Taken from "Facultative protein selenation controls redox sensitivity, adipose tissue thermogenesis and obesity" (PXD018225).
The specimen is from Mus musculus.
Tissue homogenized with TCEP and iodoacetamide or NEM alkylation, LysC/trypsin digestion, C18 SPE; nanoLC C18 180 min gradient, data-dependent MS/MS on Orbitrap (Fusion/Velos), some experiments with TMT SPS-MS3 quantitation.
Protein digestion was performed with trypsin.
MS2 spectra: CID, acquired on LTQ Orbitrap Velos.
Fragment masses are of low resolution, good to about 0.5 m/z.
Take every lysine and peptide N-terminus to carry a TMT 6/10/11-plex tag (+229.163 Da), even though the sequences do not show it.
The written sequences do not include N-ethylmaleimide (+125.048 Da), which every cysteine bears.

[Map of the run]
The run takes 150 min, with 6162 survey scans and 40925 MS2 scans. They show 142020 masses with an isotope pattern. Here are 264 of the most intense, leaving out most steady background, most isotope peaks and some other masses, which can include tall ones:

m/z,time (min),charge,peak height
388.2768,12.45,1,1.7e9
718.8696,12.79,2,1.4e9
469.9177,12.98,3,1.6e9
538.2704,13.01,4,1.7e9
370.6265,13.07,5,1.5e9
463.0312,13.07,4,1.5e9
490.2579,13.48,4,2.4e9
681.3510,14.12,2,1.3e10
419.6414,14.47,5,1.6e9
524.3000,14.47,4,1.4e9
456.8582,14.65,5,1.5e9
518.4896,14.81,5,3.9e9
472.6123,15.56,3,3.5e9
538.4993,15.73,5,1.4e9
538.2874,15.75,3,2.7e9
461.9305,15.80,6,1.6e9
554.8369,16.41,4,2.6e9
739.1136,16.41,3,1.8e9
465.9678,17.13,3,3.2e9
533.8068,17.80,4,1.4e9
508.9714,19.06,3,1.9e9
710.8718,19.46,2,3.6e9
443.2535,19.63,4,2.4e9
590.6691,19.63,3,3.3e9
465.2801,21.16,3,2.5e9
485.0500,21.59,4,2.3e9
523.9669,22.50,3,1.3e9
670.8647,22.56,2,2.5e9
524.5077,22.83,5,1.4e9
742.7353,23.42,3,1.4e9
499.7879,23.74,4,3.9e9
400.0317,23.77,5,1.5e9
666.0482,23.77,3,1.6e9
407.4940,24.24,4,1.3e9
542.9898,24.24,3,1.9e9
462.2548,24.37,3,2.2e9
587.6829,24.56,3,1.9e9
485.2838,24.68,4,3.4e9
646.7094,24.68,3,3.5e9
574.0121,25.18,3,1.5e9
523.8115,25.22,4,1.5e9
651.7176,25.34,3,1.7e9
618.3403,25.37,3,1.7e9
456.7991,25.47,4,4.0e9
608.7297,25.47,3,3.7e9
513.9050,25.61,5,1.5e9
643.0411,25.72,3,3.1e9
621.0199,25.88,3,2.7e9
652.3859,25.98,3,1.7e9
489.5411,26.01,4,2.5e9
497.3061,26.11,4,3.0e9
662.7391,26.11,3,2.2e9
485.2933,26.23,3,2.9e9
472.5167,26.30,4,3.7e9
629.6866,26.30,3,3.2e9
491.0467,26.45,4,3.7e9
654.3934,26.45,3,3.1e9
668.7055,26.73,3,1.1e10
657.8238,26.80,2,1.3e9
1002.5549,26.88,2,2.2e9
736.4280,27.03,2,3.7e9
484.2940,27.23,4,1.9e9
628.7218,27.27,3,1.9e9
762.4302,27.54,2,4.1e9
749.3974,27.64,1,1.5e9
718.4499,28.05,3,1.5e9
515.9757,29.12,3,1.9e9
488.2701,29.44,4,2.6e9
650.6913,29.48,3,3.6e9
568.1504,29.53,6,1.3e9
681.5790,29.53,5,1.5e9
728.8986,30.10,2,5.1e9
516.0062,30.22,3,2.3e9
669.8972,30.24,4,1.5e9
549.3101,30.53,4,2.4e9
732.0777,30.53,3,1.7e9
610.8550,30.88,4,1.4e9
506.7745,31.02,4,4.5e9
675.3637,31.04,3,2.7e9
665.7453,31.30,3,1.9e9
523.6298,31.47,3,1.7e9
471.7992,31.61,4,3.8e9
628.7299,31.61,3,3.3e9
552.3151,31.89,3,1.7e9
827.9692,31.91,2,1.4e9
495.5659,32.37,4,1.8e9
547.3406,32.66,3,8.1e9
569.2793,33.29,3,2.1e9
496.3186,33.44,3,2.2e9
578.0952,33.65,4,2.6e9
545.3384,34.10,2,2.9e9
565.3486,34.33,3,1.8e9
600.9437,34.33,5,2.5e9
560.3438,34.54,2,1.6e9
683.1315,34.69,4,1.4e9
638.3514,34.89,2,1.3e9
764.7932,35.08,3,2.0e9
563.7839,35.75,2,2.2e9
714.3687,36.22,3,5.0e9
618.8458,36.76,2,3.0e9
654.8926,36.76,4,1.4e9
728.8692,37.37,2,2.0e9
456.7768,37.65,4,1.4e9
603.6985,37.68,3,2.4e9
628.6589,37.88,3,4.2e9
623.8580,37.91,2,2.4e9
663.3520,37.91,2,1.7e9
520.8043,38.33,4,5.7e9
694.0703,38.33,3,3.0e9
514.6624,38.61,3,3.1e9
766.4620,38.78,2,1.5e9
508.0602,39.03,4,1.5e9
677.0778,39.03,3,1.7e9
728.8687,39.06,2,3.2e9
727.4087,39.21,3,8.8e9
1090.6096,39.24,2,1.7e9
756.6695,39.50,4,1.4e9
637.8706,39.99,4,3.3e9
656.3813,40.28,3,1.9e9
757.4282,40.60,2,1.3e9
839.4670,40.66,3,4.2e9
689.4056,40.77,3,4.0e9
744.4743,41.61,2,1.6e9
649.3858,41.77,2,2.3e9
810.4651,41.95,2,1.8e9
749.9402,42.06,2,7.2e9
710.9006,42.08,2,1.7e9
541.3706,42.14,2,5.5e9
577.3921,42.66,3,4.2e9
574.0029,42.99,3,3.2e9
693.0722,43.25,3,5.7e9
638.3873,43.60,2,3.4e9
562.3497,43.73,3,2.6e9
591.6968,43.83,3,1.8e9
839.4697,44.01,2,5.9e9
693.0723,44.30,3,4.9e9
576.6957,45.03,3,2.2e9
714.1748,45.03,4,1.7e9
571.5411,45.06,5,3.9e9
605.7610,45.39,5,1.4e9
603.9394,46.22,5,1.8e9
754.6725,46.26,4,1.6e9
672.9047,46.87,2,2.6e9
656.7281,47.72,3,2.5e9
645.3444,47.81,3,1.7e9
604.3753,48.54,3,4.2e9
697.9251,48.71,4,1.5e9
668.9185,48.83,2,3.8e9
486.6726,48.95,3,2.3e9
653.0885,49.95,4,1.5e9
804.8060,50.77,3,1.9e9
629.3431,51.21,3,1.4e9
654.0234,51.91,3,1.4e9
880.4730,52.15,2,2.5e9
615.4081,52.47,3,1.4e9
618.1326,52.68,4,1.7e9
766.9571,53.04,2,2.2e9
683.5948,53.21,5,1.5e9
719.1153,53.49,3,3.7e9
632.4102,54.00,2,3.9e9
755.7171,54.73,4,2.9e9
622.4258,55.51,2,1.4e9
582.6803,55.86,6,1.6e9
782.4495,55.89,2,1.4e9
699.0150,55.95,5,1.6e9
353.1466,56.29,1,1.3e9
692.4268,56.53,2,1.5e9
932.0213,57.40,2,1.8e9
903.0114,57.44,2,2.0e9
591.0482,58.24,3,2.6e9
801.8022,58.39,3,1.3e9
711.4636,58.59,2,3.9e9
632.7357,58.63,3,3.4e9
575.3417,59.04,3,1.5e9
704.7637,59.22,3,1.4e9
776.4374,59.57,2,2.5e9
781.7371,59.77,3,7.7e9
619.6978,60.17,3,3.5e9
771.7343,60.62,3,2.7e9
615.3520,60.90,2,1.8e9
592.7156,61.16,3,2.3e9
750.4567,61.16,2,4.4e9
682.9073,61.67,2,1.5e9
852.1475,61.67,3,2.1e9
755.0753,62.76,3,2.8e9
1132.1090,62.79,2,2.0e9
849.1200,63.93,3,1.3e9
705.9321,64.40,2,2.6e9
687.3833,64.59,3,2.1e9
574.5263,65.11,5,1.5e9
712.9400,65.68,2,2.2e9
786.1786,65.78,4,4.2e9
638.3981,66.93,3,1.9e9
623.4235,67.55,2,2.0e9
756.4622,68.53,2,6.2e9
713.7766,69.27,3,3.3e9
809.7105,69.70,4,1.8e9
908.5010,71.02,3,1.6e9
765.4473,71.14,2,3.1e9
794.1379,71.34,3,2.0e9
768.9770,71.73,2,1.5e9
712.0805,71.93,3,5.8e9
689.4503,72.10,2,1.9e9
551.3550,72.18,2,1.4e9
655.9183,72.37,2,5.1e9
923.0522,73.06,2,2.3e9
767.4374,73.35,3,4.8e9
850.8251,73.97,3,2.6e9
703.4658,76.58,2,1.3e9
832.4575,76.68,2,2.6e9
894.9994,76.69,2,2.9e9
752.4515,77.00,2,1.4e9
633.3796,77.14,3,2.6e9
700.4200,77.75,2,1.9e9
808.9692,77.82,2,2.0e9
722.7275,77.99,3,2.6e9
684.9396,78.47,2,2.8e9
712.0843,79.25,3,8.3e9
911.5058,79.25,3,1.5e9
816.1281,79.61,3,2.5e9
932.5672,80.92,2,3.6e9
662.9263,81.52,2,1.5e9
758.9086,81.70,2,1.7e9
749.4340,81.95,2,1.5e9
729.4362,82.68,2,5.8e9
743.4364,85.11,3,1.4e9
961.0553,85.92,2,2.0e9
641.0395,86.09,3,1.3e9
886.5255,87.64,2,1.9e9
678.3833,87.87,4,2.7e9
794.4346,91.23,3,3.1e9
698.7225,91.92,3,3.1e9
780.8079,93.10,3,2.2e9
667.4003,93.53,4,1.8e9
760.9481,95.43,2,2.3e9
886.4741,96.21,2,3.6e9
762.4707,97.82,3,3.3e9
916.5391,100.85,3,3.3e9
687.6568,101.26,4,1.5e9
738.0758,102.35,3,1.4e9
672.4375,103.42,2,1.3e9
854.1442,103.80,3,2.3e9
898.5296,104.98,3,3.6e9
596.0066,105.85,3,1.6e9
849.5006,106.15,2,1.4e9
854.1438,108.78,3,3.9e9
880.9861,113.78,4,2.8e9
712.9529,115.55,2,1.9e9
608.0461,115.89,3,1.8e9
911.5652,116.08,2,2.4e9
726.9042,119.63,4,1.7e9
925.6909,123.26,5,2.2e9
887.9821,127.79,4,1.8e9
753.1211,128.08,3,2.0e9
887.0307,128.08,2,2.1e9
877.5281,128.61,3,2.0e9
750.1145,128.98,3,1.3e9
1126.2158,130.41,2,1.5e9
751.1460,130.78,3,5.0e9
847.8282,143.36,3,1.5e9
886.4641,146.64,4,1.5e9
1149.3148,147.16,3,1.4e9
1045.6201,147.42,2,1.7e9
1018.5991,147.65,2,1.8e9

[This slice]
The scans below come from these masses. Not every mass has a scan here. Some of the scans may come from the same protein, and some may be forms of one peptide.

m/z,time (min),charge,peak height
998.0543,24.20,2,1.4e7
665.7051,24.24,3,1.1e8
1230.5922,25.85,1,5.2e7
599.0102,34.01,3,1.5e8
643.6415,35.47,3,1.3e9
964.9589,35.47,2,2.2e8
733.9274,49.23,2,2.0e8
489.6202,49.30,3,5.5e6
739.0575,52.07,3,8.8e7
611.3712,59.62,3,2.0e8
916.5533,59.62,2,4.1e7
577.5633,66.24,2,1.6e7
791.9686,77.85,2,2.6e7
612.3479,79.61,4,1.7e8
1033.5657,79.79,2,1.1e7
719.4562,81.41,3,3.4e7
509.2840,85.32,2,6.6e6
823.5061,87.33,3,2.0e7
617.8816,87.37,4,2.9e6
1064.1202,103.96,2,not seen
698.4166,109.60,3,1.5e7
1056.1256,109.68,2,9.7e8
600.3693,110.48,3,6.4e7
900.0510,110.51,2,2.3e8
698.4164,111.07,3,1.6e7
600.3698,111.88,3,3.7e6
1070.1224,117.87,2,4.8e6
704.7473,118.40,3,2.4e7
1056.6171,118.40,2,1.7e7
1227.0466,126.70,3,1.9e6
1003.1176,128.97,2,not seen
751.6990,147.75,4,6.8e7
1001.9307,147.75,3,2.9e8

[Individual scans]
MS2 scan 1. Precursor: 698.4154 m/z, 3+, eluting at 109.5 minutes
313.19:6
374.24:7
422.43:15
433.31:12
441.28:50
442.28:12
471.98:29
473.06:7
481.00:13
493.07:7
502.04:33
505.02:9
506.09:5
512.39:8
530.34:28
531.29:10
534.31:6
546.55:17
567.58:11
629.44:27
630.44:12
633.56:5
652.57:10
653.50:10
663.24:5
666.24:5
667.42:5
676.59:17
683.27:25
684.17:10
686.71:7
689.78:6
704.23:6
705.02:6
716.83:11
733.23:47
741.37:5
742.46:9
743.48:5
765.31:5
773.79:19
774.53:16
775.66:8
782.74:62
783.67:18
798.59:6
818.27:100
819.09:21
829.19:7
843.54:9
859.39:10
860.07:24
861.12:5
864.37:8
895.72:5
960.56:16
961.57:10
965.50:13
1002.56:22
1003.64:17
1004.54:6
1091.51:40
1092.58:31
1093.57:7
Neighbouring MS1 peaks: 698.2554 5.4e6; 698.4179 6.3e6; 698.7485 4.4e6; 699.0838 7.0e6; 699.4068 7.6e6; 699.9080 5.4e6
Top hit: GIFVQSVMPYLVAT(-18.01)K - 0.90
Source protein: Very-long-chain 3-oxoacyl-CoA reductase (Hsd17b12, O70503)
Peak assignments:
m/z 441.28: y2-H2O
m/z 471.98: b7-H2O++
m/z 481.00: b7++
m/z 502.04: y7++
m/z 512.39: y3-H2O
m/z 530.34: y3
m/z 531.29: y3 iso1
m/z 546.55: b8++
m/z 567.58: y8++
m/z 629.44: y4
m/z 630.44: y4 iso1
m/z 676.59: b10++
m/z 733.23: b11++
m/z 742.46: y5
m/z 743.48: y5 iso1
m/z 782.74: b12++
m/z 818.27: b13++
m/z 843.54: b6-H2O
m/z 859.39: b14++
m/z 960.56: b7
m/z 961.57: b7 iso1
m/z 1002.56: y7
m/z 1003.64: y7 iso1
m/z 1091.51: b8
m/z 1092.58: b8 iso1

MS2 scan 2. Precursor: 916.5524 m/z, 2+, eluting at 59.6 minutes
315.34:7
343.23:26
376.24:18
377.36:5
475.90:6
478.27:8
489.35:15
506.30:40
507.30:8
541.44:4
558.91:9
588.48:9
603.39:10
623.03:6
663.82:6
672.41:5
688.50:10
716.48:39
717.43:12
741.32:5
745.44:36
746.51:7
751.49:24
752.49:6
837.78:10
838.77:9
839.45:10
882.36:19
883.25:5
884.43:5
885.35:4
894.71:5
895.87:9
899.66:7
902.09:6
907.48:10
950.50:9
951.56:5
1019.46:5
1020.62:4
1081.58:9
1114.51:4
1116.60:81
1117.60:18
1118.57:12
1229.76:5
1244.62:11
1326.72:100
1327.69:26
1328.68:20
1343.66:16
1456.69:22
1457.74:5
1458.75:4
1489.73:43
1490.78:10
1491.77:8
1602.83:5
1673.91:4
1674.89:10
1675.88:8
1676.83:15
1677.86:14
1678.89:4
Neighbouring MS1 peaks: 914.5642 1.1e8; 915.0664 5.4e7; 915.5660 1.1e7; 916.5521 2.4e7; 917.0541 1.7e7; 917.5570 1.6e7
Top hit: IYPLPHMYVIK - 0.99
Source protein: Succinate dehydrogenase [ubiquinone] iron-sulfur subunit, mitochondrial (Sdhb, Q9CQA3)
Peak assignments:
m/z 315.34: a1
m/z 343.23: b1
m/z 376.24: y1
m/z 377.36: y1 iso1
m/z 475.90: b6++
m/z 478.27: a2
m/z 489.35: y2
m/z 506.30: b2
m/z 507.30: b2 iso1
m/z 541.44: b7++
m/z 558.91: y7++
m/z 588.48: y3
m/z 603.39: b3
m/z 663.82: y9++
m/z 672.41: b9++
m/z 688.50: a4
m/z 716.48: b4
m/z 717.43: b4 iso1
m/z 745.44: y10++
m/z 751.49: y4
m/z 752.49: y4 iso1
m/z 882.36: y5
m/z 883.25: y5 iso1
m/z 907.48: precursor-H2O++
m/z 950.50: b6
m/z 951.56: b6 iso1
m/z 1019.46: y6
m/z 1020.62: y6 iso1
m/z 1081.58: b7
m/z 1116.60: y7
m/z 1117.60: y7 iso1
m/z 1229.76: y8
m/z 1244.62: b8
m/z 1326.72: y9
m/z 1327.69: y9 iso1
m/z 1343.66: b9
m/z 1456.69: b10
m/z 1457.74: b10 iso1
m/z 1489.73: y10
m/z 1490.78: y10 iso1

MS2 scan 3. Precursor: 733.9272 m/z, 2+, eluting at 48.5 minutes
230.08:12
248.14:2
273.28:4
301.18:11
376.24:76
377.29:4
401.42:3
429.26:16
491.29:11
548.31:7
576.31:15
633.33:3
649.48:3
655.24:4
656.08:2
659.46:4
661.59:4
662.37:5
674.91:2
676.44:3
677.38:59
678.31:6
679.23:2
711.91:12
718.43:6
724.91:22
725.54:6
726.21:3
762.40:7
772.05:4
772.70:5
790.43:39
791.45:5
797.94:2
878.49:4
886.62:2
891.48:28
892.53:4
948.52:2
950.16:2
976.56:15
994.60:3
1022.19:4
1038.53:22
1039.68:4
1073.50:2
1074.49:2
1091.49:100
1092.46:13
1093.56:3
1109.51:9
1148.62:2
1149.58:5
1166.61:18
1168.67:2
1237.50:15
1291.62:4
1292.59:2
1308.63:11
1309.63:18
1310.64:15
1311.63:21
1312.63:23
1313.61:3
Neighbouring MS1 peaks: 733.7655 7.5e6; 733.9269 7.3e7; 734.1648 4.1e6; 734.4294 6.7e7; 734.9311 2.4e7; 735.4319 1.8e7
Top hit: AQFTIWDK - 0.99
Source protein: Large ribosomal subunit protein mL39 (Mrpl39, Q9JKF7)
Peak assignments:
m/z 273.28: a1
m/z 301.18: b1
m/z 376.24: y1
m/z 377.29: y1 iso1
m/z 429.26: b2
m/z 491.29: y2
m/z 548.31: a3
m/z 576.31: b3
m/z 677.38: y3 or b4
m/z 724.91: precursor-H2O++
m/z 762.40: a5
m/z 790.43: y4
m/z 791.45: y4 iso1
m/z 891.48: y5
m/z 892.53: y5 iso1
m/z 948.52: a6
m/z 976.56: b6
m/z 1038.53: y6
m/z 1039.68: y6 iso1
m/z 1073.50: b7-H2O
m/z 1074.49: b7-NH3
m/z 1091.49: b7
m/z 1092.46: b7 iso1
m/z 1148.62: y7-H2O
m/z 1149.58: y7-NH3
m/z 1166.61: y7

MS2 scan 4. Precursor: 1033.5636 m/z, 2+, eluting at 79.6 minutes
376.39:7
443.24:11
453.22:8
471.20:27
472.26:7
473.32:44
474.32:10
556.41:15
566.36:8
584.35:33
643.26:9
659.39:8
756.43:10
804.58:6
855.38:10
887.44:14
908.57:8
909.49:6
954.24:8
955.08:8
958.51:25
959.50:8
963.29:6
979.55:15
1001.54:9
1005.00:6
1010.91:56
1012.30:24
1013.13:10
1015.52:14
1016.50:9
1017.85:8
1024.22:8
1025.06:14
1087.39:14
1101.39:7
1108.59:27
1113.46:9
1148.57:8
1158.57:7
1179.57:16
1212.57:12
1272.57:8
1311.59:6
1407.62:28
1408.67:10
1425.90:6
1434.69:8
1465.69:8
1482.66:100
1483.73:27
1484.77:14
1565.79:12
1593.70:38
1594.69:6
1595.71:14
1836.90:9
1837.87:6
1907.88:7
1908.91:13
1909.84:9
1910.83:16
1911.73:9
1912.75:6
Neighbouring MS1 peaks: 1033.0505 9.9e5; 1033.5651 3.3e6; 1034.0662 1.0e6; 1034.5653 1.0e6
Top hit: PGSLPLNAEACWPK - 0.99
Source protein: Hydroxymethylglutaryl-CoA synthase, cytoplasmic (Hmgcs1, Q8JZK9)
Peak assignments:
m/z 376.39: y1
m/z 443.24: a3
m/z 453.22: b3-H2O
m/z 471.20: b3
m/z 472.26: b3 iso1
m/z 473.32: y2
m/z 474.32: y2 iso1
m/z 556.41: a4
m/z 566.36: b4-H2O
m/z 584.35: b4
m/z 659.39: y3
m/z 887.44: y4
m/z 908.57: b7
m/z 909.49: b7 iso1
m/z 958.51: y5
m/z 959.50: y5 iso1
m/z 979.55: b8
m/z 1087.39: y6
m/z 1108.59: b9
m/z 1158.57: y7
m/z 1179.57: b10
m/z 1272.57: y8
m/z 1407.62: b11
m/z 1408.67: b11 iso1
m/z 1465.69: y10-NH3
m/z 1482.66: y10
m/z 1483.73: y10 iso1
m/z 1565.79: a12
m/z 1593.70: b12
m/z 1594.69: b12 iso1
m/z 1595.71: y11

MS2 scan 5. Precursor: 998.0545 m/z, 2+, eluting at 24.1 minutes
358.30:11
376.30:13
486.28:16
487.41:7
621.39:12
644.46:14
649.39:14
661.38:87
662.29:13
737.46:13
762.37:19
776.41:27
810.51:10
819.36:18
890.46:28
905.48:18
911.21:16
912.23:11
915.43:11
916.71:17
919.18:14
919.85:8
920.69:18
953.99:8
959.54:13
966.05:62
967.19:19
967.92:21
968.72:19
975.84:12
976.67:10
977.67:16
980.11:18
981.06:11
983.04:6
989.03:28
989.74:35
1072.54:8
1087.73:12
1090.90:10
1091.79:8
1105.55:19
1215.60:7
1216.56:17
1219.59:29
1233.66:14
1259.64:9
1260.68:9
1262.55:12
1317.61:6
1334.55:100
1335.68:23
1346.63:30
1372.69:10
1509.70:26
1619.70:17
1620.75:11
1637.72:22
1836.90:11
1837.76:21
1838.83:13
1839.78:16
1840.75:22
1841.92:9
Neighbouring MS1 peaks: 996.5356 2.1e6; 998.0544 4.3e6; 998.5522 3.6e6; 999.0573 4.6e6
Top hit: QQYLQSIEDREK - 0.99
Source protein: Succinate dehydrogenase [ubiquinone] iron-sulfur subunit, mitochondrial (Sdhb, Q9CQA3)
Peak assignments:
m/z 358.30: b1 or y1-H2O
m/z 376.30: y1
m/z 486.28: b2
m/z 487.41: b2 iso1
m/z 621.39: a3
m/z 649.39: b3
m/z 661.38: y3
m/z 662.29: y3 iso1
m/z 762.37: b4
m/z 776.41: y4
m/z 810.51: b11++ or y11-H2O++
m/z 819.36: y11++
m/z 890.46: b5
m/z 905.48: y5
m/z 959.54: b6-H2O
m/z 989.03: precursor-H2O++
m/z 1072.54: b7-H2O
m/z 1105.55: y7
m/z 1215.60: y8-H2O
m/z 1216.56: y8-NH3
m/z 1219.59: b8
m/z 1233.66: y8
m/z 1317.61: b9-NH3
m/z 1334.55: b9
m/z 1335.68: b9 iso1
m/z 1346.63: y9
m/z 1509.70: y10
m/z 1619.70: b11
m/z 1637.72: y11

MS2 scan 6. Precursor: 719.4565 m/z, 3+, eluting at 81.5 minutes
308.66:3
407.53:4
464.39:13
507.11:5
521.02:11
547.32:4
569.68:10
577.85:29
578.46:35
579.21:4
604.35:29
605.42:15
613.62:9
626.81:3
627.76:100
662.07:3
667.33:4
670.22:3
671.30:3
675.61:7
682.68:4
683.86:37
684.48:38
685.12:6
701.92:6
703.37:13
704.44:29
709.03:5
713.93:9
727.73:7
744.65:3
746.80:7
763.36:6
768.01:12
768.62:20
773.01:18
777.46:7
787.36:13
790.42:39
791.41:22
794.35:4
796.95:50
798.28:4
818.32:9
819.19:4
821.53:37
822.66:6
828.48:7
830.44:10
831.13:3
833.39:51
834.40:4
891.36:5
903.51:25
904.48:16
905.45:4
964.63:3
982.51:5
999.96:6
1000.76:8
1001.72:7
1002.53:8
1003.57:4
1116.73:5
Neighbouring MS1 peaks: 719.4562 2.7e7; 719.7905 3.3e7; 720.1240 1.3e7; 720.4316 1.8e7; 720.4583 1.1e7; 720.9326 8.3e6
Top hit: KLININVLSVCK - 0.99
Source protein: Very-long-chain 3-oxoacyl-CoA reductase (Hsd17b12, O70503)
Peak assignments:
m/z 464.39: b4++
m/z 521.02: b5++
m/z 577.85: b6++
m/z 604.35: y2
m/z 605.42: y2 iso1
m/z 627.76: b7++
m/z 683.86: b8++
m/z 703.37: y3
m/z 727.73: b9++
m/z 768.01: b10-H2O++
m/z 790.42: y4
m/z 791.41: y4 iso1
m/z 903.51: y5
m/z 904.48: y5 iso1
m/z 1002.53: y6
m/z 1003.57: y6 iso1
m/z 1116.73: y7

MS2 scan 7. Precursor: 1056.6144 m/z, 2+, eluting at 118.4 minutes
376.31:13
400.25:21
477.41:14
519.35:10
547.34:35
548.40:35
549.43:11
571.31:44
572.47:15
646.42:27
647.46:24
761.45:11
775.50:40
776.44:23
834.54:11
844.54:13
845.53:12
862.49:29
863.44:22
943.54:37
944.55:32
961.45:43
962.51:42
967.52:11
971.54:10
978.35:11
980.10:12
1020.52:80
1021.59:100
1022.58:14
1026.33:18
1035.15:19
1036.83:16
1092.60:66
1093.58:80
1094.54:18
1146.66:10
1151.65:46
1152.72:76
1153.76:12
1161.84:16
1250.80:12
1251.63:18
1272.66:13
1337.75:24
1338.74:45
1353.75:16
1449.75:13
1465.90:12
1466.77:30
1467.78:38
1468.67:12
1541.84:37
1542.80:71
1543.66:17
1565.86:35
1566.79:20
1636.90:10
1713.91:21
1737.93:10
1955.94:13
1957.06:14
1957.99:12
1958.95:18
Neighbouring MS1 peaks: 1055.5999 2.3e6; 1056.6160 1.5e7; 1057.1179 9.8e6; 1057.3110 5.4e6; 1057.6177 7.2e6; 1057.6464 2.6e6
Top hit: GIFVQ(+0.98)SVMPYLVATK - 0.99
Source protein: Very-long-chain 3-oxoacyl-CoA reductase (Hsd17b12, O70503)
Peak assignments:
m/z 376.31: y1
m/z 400.25: b2
m/z 477.41: y2
m/z 519.35: a3
m/z 547.34: b3
m/z 548.40: y3
m/z 549.43: y3 iso1
m/z 646.42: b4
m/z 647.46: y4
m/z 775.50: b5
m/z 776.44: b5 iso1
m/z 834.54: a6
m/z 844.54: b6-H2O
m/z 862.49: b6
m/z 943.54: b7-H2O
m/z 961.45: b7
m/z 1020.52: y7
m/z 1092.60: b8
m/z 1151.65: y8
m/z 1250.80: y9
m/z 1337.75: y10
m/z 1449.75: y11-NH3
m/z 1465.90: b11
m/z 1466.77: y11
m/z 1565.86: y12
m/z 1566.79: y12 iso1

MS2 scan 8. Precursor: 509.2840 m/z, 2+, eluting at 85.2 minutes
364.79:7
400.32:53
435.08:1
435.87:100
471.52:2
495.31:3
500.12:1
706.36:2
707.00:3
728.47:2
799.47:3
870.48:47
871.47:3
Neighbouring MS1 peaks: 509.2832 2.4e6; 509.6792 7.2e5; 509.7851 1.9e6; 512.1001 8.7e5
Top hit: none found

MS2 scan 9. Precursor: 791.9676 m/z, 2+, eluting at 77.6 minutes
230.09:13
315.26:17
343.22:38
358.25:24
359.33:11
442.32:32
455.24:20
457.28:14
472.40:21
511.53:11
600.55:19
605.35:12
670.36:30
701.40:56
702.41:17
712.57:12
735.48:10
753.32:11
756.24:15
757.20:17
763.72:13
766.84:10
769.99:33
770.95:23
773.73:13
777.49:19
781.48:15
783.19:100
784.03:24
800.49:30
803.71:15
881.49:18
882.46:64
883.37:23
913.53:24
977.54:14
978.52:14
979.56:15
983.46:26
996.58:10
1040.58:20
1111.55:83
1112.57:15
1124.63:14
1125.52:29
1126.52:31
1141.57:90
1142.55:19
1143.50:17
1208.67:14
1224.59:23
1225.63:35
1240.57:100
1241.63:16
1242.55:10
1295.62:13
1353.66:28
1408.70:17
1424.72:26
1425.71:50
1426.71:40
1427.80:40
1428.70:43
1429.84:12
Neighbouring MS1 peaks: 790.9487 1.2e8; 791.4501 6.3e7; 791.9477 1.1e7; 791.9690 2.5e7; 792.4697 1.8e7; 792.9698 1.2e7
Top hit: LVCLVTGAPSIR - 0.99
Source protein: Aspartate--tRNA ligase, mitochondrial (Dars2, Q8BIP0)
Peak assignments:
m/z 315.26: a1
m/z 343.22: b1
m/z 358.25: y3-NH3
m/z 442.32: b2
m/z 455.24: y4-NH3
m/z 457.28: y9++
m/z 472.40: y4
m/z 670.36: b3
m/z 701.40: y7
m/z 702.41: y7 iso1
m/z 783.19: precursor-H2O++
m/z 800.49: y8
m/z 882.46: b5
m/z 883.37: b5 iso1
m/z 913.53: y9
m/z 983.46: b6
m/z 1040.58: b7
m/z 1111.55: b8
m/z 1112.57: b8 iso1
m/z 1141.57: y10
m/z 1142.55: y10 iso1
m/z 1208.67: b9
m/z 1240.57: y11
m/z 1241.63: y11 iso1
m/z 1295.62: b10
m/z 1408.70: b11

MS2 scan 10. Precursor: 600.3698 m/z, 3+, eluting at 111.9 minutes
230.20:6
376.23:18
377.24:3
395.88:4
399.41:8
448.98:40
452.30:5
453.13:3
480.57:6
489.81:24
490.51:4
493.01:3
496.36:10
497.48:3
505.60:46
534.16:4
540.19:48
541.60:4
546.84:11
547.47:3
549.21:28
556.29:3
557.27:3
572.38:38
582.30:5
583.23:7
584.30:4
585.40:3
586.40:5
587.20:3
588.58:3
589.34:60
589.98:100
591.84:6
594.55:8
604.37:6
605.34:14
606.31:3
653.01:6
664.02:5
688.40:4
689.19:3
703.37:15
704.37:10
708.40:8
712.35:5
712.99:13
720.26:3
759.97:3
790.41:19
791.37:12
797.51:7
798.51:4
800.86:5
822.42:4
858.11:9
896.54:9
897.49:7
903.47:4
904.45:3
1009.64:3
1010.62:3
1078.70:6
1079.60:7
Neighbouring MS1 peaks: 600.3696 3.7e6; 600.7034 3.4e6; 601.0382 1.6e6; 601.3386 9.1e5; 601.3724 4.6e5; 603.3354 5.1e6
Relative to scan 6, this peptide measures about 357.26 Da lighter. Recurring here: scan 6's y2, y3, y4 and y5. Moved by the same mass, divided by the ion's charge: scan 6's b7++ to 448.98 (b6++ here), b8++ to 505.60 (b7++ here), b9++ to 549.21 (b8++ here).
Top hit: LININVLSVCK - 0.90
Source protein: Very-long-chain 3-oxoacyl-CoA reductase (Hsd17b12, O70503)
Peak assignments:
m/z 376.23: y1
m/z 377.24: y1 iso1
m/z 448.98: b6++
m/z 452.30: y5++
m/z 496.36: b7-H2O++
m/z 505.60: b7++
m/z 549.21: b8++
m/z 589.34: b9-H2O++
m/z 594.55: precursor-H2O+++
m/z 604.37: y2
m/z 703.37: y3
m/z 712.35: b10++
m/z 790.41: y4
m/z 791.37: y4 iso1
m/z 797.51: b5
m/z 798.51: b5 iso1
m/z 896.54: b6
m/z 897.49: b6 iso1
m/z 903.47: y5
m/z 1009.64: b7
m/z 1078.70: b8-H2O
m/z 1079.60: b8-NH3

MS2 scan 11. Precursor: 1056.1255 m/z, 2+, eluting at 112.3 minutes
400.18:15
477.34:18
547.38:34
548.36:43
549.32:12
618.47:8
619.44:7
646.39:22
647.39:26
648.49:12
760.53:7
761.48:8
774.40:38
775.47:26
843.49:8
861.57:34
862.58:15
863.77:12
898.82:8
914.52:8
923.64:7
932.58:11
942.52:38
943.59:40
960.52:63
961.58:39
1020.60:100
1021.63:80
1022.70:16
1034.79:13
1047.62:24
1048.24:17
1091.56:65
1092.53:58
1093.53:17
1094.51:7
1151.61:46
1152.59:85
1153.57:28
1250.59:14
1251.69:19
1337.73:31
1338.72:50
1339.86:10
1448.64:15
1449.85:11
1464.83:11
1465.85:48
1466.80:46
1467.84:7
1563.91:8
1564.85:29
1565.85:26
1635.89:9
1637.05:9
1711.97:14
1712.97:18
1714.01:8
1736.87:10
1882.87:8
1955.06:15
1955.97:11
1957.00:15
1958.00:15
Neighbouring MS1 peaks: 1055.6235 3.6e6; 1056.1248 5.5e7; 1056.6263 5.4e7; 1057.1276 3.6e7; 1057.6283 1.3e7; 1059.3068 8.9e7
Compared with scan 7, this peptide measures about 0.98 Da lighter. The peaks in common include scan 7's b4, y2, y3, y4, y7, y8, y9 and y10.
Top hit: GIFVQSVMPYLVATK - 0.99
Source protein: Very-long-chain 3-oxoacyl-CoA reductase (Hsd17b12, O70503)
Peak assignments:
m/z 400.18: b2
m/z 477.34: y2
m/z 547.38: b3
m/z 548.36: y3
m/z 549.32: y3 iso1
m/z 618.47: a4
m/z 646.39: b4
m/z 647.39: y4
m/z 648.49: y4 iso1
m/z 760.53: y5
m/z 774.40: b5
m/z 843.49: b6-H2O
m/z 861.57: b6
m/z 862.58: b6 iso1
m/z 923.64: y6
m/z 932.58: a7
m/z 942.52: b7-H2O
m/z 960.52: b7
m/z 961.58: b7 iso1
m/z 1020.60: y7
m/z 1021.63: y7 iso1
m/z 1091.56: b8
m/z 1151.61: y8
m/z 1250.59: y9
m/z 1337.73: y10
m/z 1464.83: b11
m/z 1465.85: y11
m/z 1466.80: y11 iso1
m/z 1563.91: b12
m/z 1564.85: y12
m/z 1565.85: y12 iso1
m/z 1711.97: y13
m/z 1712.97: y13 iso1

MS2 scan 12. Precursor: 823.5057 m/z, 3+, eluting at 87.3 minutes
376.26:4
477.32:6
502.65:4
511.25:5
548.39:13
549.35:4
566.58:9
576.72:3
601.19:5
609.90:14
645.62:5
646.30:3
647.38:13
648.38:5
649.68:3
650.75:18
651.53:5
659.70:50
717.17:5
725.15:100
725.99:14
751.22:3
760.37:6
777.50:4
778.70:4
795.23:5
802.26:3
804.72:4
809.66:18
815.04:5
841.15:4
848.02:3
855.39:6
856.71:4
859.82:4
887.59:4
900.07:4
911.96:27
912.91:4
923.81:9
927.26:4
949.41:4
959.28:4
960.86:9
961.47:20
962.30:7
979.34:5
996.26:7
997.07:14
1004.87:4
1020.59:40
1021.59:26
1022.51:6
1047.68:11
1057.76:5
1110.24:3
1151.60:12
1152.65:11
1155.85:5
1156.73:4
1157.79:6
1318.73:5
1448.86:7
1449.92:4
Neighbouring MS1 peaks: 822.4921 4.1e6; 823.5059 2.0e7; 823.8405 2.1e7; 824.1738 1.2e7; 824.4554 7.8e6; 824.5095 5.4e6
Against scan 11, the neutral mass is about 357.26 Da heavier. Shared peaks include scan 11's y2, y3, y4, y7 and y8. Shifted by that mass: that scan's b8 to 1448.86 (b9 here).
Top hit: KGIFVQSVMPYLVATK - 0.99
Source protein: Very-long-chain 3-oxoacyl-CoA reductase (Hsd17b12, O70503)
Peak assignments:
m/z 376.26: y1
m/z 477.32: y2
m/z 548.39: y3
m/z 549.35: y3 iso1
m/z 566.58: b6++
m/z 609.90: b7++
m/z 647.38: y4
m/z 648.38: y4 iso1
m/z 650.75: b8-H2O++ or b8-NH3++
m/z 659.70: b8++
m/z 725.15: b9++
m/z 856.71: y13++
m/z 887.59: b4-NH3
m/z 911.96: b12++
m/z 961.47: b13++
m/z 997.07: b14++
m/z 1020.59: y7
m/z 1021.59: y7 iso1
m/z 1151.60: y8
m/z 1448.86: b9
m/z 1449.92: b9 iso1

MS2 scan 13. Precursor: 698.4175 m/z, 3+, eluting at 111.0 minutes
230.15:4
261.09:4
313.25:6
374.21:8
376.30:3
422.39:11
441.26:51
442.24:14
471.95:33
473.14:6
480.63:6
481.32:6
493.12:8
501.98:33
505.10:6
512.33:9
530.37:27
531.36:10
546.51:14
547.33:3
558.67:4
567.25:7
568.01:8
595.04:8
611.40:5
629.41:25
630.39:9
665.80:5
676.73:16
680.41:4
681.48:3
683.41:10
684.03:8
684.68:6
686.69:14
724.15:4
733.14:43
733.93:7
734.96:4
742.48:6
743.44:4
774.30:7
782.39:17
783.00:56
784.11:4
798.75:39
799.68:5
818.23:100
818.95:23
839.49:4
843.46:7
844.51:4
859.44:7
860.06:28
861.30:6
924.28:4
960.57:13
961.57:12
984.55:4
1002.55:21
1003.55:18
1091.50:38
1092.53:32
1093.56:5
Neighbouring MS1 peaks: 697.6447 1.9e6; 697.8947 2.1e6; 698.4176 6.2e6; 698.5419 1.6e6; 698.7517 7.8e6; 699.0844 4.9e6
The same precursor as scan 1, but 2 min later. The peaks in common include scan 1's b13++, b14++, y3, y4, y5, y7, y7++ and y8++.
Top hit: GIFVQSVMPYLVAT(-18.01)K - 0.90
Source protein: Very-long-chain 3-oxoacyl-CoA reductase (Hsd17b12, O70503)
Peak assignments:
m/z 230.15: y2++
m/z 376.30: y1
m/z 441.26: y2-H2O
m/z 471.95: b7-H2O++
m/z 501.98: y7++
m/z 512.33: y3-H2O
m/z 530.37: y3
m/z 531.36: y3 iso1
m/z 546.51: b8++
m/z 567.25: y8++
m/z 595.04: b9++
m/z 611.40: y4-H2O
m/z 629.41: y4
m/z 630.39: y4 iso1
m/z 676.73: b10++
m/z 733.14: b11++
m/z 742.48: y5
m/z 743.44: y5 iso1
m/z 782.39: b12++
m/z 818.23: b13++
m/z 843.46: b6-H2O
m/z 859.44: b14++
m/z 960.57: b7
m/z 984.55: y7-H2O
m/z 1002.55: y7
m/z 1091.50: b8
m/z 1092.53: b8 iso1

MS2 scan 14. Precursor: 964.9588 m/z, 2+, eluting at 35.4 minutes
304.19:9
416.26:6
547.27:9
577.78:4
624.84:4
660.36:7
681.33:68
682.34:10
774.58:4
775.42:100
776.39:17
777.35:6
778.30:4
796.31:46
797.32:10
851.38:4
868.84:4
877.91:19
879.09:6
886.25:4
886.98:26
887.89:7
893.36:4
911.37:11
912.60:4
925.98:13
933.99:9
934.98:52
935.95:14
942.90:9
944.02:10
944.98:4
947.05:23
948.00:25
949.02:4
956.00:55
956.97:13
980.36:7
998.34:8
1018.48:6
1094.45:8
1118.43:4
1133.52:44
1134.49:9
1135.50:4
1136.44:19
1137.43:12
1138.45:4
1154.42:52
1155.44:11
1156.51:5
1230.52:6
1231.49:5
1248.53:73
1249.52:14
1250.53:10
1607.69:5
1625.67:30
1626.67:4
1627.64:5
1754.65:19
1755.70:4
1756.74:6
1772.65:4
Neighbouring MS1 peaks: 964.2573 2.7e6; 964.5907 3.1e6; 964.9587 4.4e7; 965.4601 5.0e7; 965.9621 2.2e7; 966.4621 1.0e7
Top hit: WMIDSRDDFTEER - 0.99
Source protein: Succinate dehydrogenase [ubiquinone] iron-sulfur subunit, mitochondrial (Sdhb, Q9CQA3)
Peak assignments:
m/z 304.19: y2
m/z 416.26: b1
m/z 547.27: b2
m/z 577.78: y9++
m/z 624.84: b8++
m/z 660.36: b3
m/z 681.33: y5
m/z 682.34: y5 iso1
m/z 775.42: b4
m/z 776.39: b4 iso1
m/z 796.31: y6
m/z 797.32: y6 iso1
m/z 877.91: b12++
m/z 893.36: y7-H2O
m/z 911.37: y7
m/z 956.00: precursor-H2O++
m/z 1018.48: b6
m/z 1133.52: b7
m/z 1134.49: b7 iso1
m/z 1136.44: y9-H2O
m/z 1154.42: y9
m/z 1155.44: y9 iso1
m/z 1230.52: b8-H2O
m/z 1248.53: b8
m/z 1249.52: b8 iso1
m/z 1607.69: b11-H2O
m/z 1625.67: b11
m/z 1626.67: b11 iso1
m/z 1754.65: b12
m/z 1755.70: b12 iso1

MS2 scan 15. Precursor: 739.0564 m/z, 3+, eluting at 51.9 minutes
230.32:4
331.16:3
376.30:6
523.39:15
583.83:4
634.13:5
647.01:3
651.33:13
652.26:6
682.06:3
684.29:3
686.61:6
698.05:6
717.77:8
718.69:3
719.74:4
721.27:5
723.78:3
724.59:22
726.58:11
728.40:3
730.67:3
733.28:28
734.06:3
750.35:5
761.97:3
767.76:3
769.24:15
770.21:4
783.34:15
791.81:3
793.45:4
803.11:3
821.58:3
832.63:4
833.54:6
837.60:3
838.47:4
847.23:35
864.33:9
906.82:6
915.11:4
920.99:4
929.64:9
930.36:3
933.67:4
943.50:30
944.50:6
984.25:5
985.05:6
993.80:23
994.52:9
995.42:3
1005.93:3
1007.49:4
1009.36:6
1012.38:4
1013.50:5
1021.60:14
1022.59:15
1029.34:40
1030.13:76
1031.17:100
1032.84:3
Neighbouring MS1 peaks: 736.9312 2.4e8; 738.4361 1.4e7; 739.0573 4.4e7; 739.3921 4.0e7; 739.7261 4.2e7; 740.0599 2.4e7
Top hit: unknown

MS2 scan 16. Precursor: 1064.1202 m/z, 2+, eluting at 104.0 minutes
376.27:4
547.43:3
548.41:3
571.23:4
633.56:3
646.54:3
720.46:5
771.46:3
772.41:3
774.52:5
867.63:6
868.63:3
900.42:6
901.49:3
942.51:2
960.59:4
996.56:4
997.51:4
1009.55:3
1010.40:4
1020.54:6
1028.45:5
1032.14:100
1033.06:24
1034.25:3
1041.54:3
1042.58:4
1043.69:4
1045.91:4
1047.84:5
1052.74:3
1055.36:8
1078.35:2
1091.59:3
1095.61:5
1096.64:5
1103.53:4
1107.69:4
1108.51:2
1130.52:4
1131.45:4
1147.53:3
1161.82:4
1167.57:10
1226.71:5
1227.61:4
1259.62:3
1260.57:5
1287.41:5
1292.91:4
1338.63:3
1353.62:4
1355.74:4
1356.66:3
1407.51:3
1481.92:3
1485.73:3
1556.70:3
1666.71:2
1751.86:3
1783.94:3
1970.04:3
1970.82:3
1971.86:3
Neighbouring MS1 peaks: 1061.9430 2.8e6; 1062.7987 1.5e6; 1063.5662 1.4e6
Relative to scan 11, this peptide measures about 15.99 Da heavier. The peaks in common include that scan's b3, b4, b5, b7 and y7. Shifted by that mass: that scan's b8 to 1107.69, y8 to 1167.57, y10 to 1353.62, y11 to 1481.92.
Top hit: GIFVQSVM(+15.99)PYLVATK - 0.90
Source protein: Very-long-chain 3-oxoacyl-CoA reductase (Hsd17b12, O70503)
Peak assignments:
m/z 376.27: y1
m/z 547.43: b3
m/z 646.54: b4
m/z 774.52: b5
m/z 942.51: b7-H2O
m/z 960.59: b7
m/z 1020.54: y7
m/z 1107.69: b8
m/z 1108.51: b8 iso1
m/z 1167.57: y8
m/z 1353.62: y10
m/z 1481.92: y11
m/z 1751.86: b14

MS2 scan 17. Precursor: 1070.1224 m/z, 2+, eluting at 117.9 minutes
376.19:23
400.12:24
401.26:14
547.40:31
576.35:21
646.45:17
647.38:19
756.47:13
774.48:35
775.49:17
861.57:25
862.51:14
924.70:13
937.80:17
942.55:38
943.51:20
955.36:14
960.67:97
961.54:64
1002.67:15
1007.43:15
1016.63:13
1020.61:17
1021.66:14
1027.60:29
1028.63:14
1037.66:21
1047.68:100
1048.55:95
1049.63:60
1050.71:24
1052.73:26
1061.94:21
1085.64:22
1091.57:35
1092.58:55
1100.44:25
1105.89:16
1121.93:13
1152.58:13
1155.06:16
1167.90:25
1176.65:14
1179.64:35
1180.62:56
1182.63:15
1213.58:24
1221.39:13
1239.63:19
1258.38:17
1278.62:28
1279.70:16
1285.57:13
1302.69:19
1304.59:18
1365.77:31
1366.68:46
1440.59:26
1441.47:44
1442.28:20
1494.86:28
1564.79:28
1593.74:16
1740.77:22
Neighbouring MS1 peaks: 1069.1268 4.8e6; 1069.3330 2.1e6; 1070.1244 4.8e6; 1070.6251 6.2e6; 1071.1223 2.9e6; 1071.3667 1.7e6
Against scan 11, this peptide measures about 27.99 Da heavier. Recurring here: that scan's b3, b4, b5, b6, b7 and b8. Moved by the same mass: scan 11's y3 to 576.35, y8 to 1179.64, y9 to 1278.62, y10 to 1365.77.
Top hit: GIFVQSVMPYLVAT(+27.99)K - 0.80
Source protein: Very-long-chain 3-oxoacyl-CoA reductase (Hsd17b12, O70503), if the peptide is right
Peak assignments:
m/z 376.19: y1
m/z 547.40: b3
m/z 576.35: y3
m/z 646.45: b4
m/z 756.47: b5-H2O
m/z 774.48: b5
m/z 775.49: b5 iso1
m/z 861.57: b6
m/z 862.51: b6 iso1
m/z 942.55: b7-H2O
m/z 960.67: b7
m/z 961.54: b7 iso1
m/z 1091.57: b8
m/z 1179.64: y8
m/z 1278.62: y9
m/z 1279.70: y9 iso1
m/z 1365.77: y10

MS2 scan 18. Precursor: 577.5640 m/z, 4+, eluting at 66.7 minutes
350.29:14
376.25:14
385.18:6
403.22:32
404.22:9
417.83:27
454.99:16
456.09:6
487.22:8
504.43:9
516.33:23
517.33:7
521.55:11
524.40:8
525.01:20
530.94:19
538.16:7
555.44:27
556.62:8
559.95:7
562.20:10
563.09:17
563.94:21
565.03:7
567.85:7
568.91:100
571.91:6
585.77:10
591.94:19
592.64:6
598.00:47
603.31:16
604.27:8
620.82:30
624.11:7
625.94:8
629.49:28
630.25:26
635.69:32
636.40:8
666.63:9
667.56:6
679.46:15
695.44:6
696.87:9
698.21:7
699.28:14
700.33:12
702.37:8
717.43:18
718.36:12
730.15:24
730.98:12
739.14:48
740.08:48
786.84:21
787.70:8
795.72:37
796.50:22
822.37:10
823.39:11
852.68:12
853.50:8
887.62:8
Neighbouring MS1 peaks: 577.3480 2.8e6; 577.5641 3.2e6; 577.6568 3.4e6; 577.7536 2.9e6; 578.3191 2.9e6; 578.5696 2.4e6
Top hit: TTGYVIHSLMGSINSIMPR as its M+1 isotope - 0.75
Source protein: Very-long-chain 3-oxoacyl-CoA reductase (Hsd17b12, O70503), if the peptide is right
Peak assignments:
m/z 385.18: y3-H2O
m/z 403.22: y3
m/z 516.33: y4
m/z 517.33: y4 iso1
m/z 603.31: y5
m/z 604.27: y5 iso1
m/z 695.44: b11++
m/z 717.43: y6
m/z 739.14: b12++
m/z 795.72: b13++
m/z 852.68: b14++

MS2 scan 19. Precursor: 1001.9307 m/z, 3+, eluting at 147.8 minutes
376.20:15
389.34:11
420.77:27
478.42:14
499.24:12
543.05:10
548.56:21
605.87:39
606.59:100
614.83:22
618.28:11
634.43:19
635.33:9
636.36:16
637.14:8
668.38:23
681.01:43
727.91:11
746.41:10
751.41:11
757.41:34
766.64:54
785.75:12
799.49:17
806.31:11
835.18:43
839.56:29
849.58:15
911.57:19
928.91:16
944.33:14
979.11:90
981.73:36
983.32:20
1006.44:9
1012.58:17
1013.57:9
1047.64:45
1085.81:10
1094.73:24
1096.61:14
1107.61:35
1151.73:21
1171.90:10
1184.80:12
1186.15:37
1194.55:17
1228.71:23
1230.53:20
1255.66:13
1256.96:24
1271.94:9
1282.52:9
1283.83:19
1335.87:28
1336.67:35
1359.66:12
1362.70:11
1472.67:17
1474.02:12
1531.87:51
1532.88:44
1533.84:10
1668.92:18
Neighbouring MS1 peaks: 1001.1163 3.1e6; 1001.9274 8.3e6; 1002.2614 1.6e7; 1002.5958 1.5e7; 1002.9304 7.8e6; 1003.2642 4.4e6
Top hit: GVILNISSASGMLPVPLLTIYSATK - 0.99
Source protein: Very-long-chain 3-oxoacyl-CoA reductase (Hsd17b12, O70503)
Peak assignments:
m/z 376.20: y1
m/z 499.24: b3
m/z 548.56: y3
m/z 618.28: y4-NH3
m/z 668.38: y10++
m/z 727.91: b13-H2O++
m/z 766.64: y12++
m/z 785.75: b14++
m/z 835.18: b15++
m/z 839.56: b6
m/z 911.57: y6
m/z 1012.58: y7
m/z 1094.73: b20-H2O++
m/z 1228.71: b11 or b22++
m/z 1335.87: y10
m/z 1359.66: b12 or y24++
m/z 1472.67: b13
m/z 1531.87: y12
m/z 1532.88: y12 iso1
m/z 1668.92: b15

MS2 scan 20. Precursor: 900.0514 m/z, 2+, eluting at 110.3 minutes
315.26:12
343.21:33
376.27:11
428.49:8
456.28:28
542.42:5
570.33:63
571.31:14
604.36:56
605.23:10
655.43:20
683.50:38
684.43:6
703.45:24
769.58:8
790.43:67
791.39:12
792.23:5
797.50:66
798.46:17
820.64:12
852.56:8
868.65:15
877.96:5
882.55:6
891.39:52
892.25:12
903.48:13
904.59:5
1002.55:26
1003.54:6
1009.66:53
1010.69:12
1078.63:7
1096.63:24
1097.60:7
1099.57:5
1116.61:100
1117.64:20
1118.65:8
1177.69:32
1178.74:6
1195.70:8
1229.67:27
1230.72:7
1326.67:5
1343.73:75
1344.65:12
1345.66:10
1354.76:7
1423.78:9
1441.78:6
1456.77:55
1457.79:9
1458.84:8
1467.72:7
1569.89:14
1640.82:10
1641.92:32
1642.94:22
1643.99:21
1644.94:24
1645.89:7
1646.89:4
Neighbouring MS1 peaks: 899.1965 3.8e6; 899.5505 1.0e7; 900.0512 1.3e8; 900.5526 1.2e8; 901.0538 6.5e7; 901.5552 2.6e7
Same neutral mass as scan 10, in a different charge state, but 2 min earlier. Recurring here: scan 10's b5, b7, y1, y2, y3, y4 and y5.
Top hit: LININVLSVCK - 0.99
Source protein: Very-long-chain 3-oxoacyl-CoA reductase (Hsd17b12, O70503)
Peak assignments:
m/z 315.26: a1
m/z 343.21: b1
m/z 376.27: y1
m/z 456.28: b2
m/z 542.42: a3
m/z 570.33: b3
m/z 571.31: b3 iso1
m/z 604.36: y2
m/z 605.23: y2 iso1
m/z 655.43: a4
m/z 683.50: b4
m/z 684.43: b4 iso1
m/z 703.45: y3
m/z 769.58: a5
m/z 790.43: y4
m/z 791.39: y4 iso1
m/z 797.50: b5
m/z 798.46: b5 iso1
m/z 891.39: precursor-H2O++
m/z 903.48: y5
m/z 904.59: y5 iso1
m/z 1002.55: y6
m/z 1003.54: y6 iso1
m/z 1009.66: b7
m/z 1010.69: b7 iso1
m/z 1078.63: b8-H2O
m/z 1096.63: b8
m/z 1097.60: b8 iso1
m/z 1099.57: y7-NH3
m/z 1116.61: y7
m/z 1117.64: y7 iso1
m/z 1177.69: b9-H2O
m/z 1195.70: b9
m/z 1229.67: y8
m/z 1230.72: y8 iso1
m/z 1326.67: y9-NH3
m/z 1343.73: y9
m/z 1344.65: y9 iso1
m/z 1423.78: b10
m/z 1456.77: y10
m/z 1457.79: y10 iso1

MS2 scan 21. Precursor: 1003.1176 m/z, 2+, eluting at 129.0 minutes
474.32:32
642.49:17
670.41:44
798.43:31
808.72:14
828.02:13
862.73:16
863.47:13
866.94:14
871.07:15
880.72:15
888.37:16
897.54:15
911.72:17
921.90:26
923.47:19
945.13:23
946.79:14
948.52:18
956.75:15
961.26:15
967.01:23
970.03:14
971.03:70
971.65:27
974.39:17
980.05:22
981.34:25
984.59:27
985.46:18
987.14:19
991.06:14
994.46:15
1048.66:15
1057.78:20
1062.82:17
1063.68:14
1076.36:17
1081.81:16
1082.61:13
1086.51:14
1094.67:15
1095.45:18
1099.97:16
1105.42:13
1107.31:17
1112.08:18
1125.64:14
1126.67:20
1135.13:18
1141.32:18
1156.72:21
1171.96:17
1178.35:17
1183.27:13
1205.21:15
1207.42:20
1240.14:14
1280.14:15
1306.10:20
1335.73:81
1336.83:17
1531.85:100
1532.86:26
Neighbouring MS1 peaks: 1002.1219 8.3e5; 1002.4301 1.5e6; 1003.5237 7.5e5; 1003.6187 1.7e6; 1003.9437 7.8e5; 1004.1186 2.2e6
Top hit: MLPVPLLTIYSATK - 0.45
Source protein: Very-long-chain 3-oxoacyl-CoA reductase (Hsd17b12, O70503), if the peptide is right
Peak assignments:
m/z 474.32: b2
m/z 670.41: b4
m/z 798.43: y5
m/z 1094.67: b8
m/z 1125.64: y8
m/z 1335.73: y10
m/z 1336.83: y10 iso1
m/z 1531.85: y12
m/z 1532.86: y12 iso1

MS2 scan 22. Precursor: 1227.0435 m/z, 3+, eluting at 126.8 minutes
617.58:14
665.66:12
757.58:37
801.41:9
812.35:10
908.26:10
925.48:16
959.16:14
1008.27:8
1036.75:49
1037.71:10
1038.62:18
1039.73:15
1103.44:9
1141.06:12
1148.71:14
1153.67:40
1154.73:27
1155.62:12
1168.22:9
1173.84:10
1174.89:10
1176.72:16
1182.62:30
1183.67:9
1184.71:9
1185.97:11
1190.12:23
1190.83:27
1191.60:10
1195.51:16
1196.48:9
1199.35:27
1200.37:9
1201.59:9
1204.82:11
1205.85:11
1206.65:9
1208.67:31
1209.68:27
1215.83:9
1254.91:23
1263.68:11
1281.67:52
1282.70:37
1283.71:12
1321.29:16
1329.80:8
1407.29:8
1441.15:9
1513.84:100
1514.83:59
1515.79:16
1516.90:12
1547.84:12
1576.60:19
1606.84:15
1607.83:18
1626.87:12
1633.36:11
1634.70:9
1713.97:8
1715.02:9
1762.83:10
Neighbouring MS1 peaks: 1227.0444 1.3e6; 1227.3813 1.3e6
Top hit: AILGPMLLDQPLDGVTTSLPSPEQLKEK as its M+1 isotope - 0.90; or AILGPMLLDQ(+0.98)PLDGVTTSLPSPEQLKEK - 0.10
The extra dalton could be deamidation or an isotope peak.
Source protein: 1-phosphatidylinositol 4,5-bisphosphate phosphodiesterase delta-1 (Plcd1, Q8R3B1)
Peak assignments for the first candidate:
m/z 757.58: y9++
m/z 812.35: b6
m/z 925.48: b7
m/z 1008.27: y14++
m/z 1036.75: y15++
m/z 1038.62: b8
m/z 1039.73: b8 iso1
m/z 1153.67: b9
m/z 1154.73: b9 iso1
m/z 1199.35: y18++
m/z 1263.68: b10-H2O or y19++
m/z 1281.67: b10
m/z 1282.70: b10 iso1
m/z 1329.80: y7
m/z 1513.84: y9
m/z 1514.83: y9 iso1
m/z 1547.84: y24++
m/z 1576.60: y25++
m/z 1606.84: b13
m/z 1607.83: b13 iso1
m/z 1626.87: y10
m/z 1633.36: y26++
m/z 1713.97: y11
m/z 1715.02: y11 iso1
m/z 1762.83: b15

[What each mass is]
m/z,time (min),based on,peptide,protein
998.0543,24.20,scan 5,QQYLQSIEDREK,Sdhb
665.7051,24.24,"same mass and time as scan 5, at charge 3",QQYLQSIEDREK,Sdhb
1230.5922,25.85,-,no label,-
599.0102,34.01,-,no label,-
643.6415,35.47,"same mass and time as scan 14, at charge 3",WMIDSRDDFTEER,Sdhb
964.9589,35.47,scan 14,WMIDSRDDFTEER,Sdhb
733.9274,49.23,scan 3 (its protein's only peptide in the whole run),AQFTIWDK,Mrpl39 (rests on one peptide)
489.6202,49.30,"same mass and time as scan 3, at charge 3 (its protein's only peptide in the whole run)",AQFTIWDK,Mrpl39 (rests on one peptide)
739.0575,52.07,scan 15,no label,-
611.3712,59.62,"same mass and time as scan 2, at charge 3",IYPLPHMYVIK,Sdhb
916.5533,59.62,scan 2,IYPLPHMYVIK,Sdhb
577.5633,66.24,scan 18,TTGYVIHSLMGSINSIMPR as its M+1 isotope (uncertain),"Hsd17b12, if the peptide is right"
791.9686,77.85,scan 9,LVCLVTGAPSIR,Dars2
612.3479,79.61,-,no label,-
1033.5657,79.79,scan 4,PGSLPLNAEACWPK,Hmgcs1
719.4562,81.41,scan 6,KLININVLSVCK,Hsd17b12
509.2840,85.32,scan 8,no label,-
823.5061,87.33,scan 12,KGIFVQSVMPYLVATK,Hsd17b12
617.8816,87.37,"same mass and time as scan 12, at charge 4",KGIFVQSVMPYLVATK,Hsd17b12
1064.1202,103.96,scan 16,GIFVQSVM(+15.99)PYLVATK,Hsd17b12
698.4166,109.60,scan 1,GIFVQSVMPYLVAT(-18.01)K,Hsd17b12
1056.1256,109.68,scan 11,GIFVQSVMPYLVATK,Hsd17b12
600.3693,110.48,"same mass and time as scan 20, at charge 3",LININVLSVCK,Hsd17b12
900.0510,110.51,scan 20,LININVLSVCK,Hsd17b12
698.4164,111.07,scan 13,GIFVQSVMPYLVAT(-18.01)K,Hsd17b12
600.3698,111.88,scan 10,LININVLSVCK,Hsd17b12
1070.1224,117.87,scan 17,GIFVQSVMPYLVAT(+27.99)K (uncertain),"Hsd17b12, if the peptide is right"
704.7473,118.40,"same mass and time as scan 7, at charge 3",GIFVQ(+0.98)SVMPYLVATK,Hsd17b12
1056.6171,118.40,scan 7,GIFVQ(+0.98)SVMPYLVATK,Hsd17b12
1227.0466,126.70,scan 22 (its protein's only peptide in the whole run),AILGPMLLDQPLDGVTTSLPSPEQLKEK as its M+1 isotope,Plcd1 (rests on one peptide)
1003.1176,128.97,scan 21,MLPVPLLTIYSATK (only a guess),"Hsd17b12, if the peptide is right"
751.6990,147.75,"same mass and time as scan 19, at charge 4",GVILNISSASGMLPVPLLTIYSATK,Hsd17b12
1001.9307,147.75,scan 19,GVILNISSASGMLPVPLLTIYSATK,Hsd17b12

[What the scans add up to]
- Scans 1, 6, 7, 10, 11, 12, 13, 16, 19 and 20: 5 peptides of Very-long-chain 3-oxoacyl-CoA reductase (Hsd17b12, O70503). These scans cover residues 156-167, 182-206 and 223-238 of its 312 residues. Scans 17, 18 and 21 may belong here too.
- Scans 2, 5 and 14: 3 peptides of Succinate dehydrogenase [ubiquinone] iron-sulfur subunit, mitochondrial (Sdhb, Q9CQA3). These scans cover residues 129-139, 170-181 and 220-232 of its 282 residues.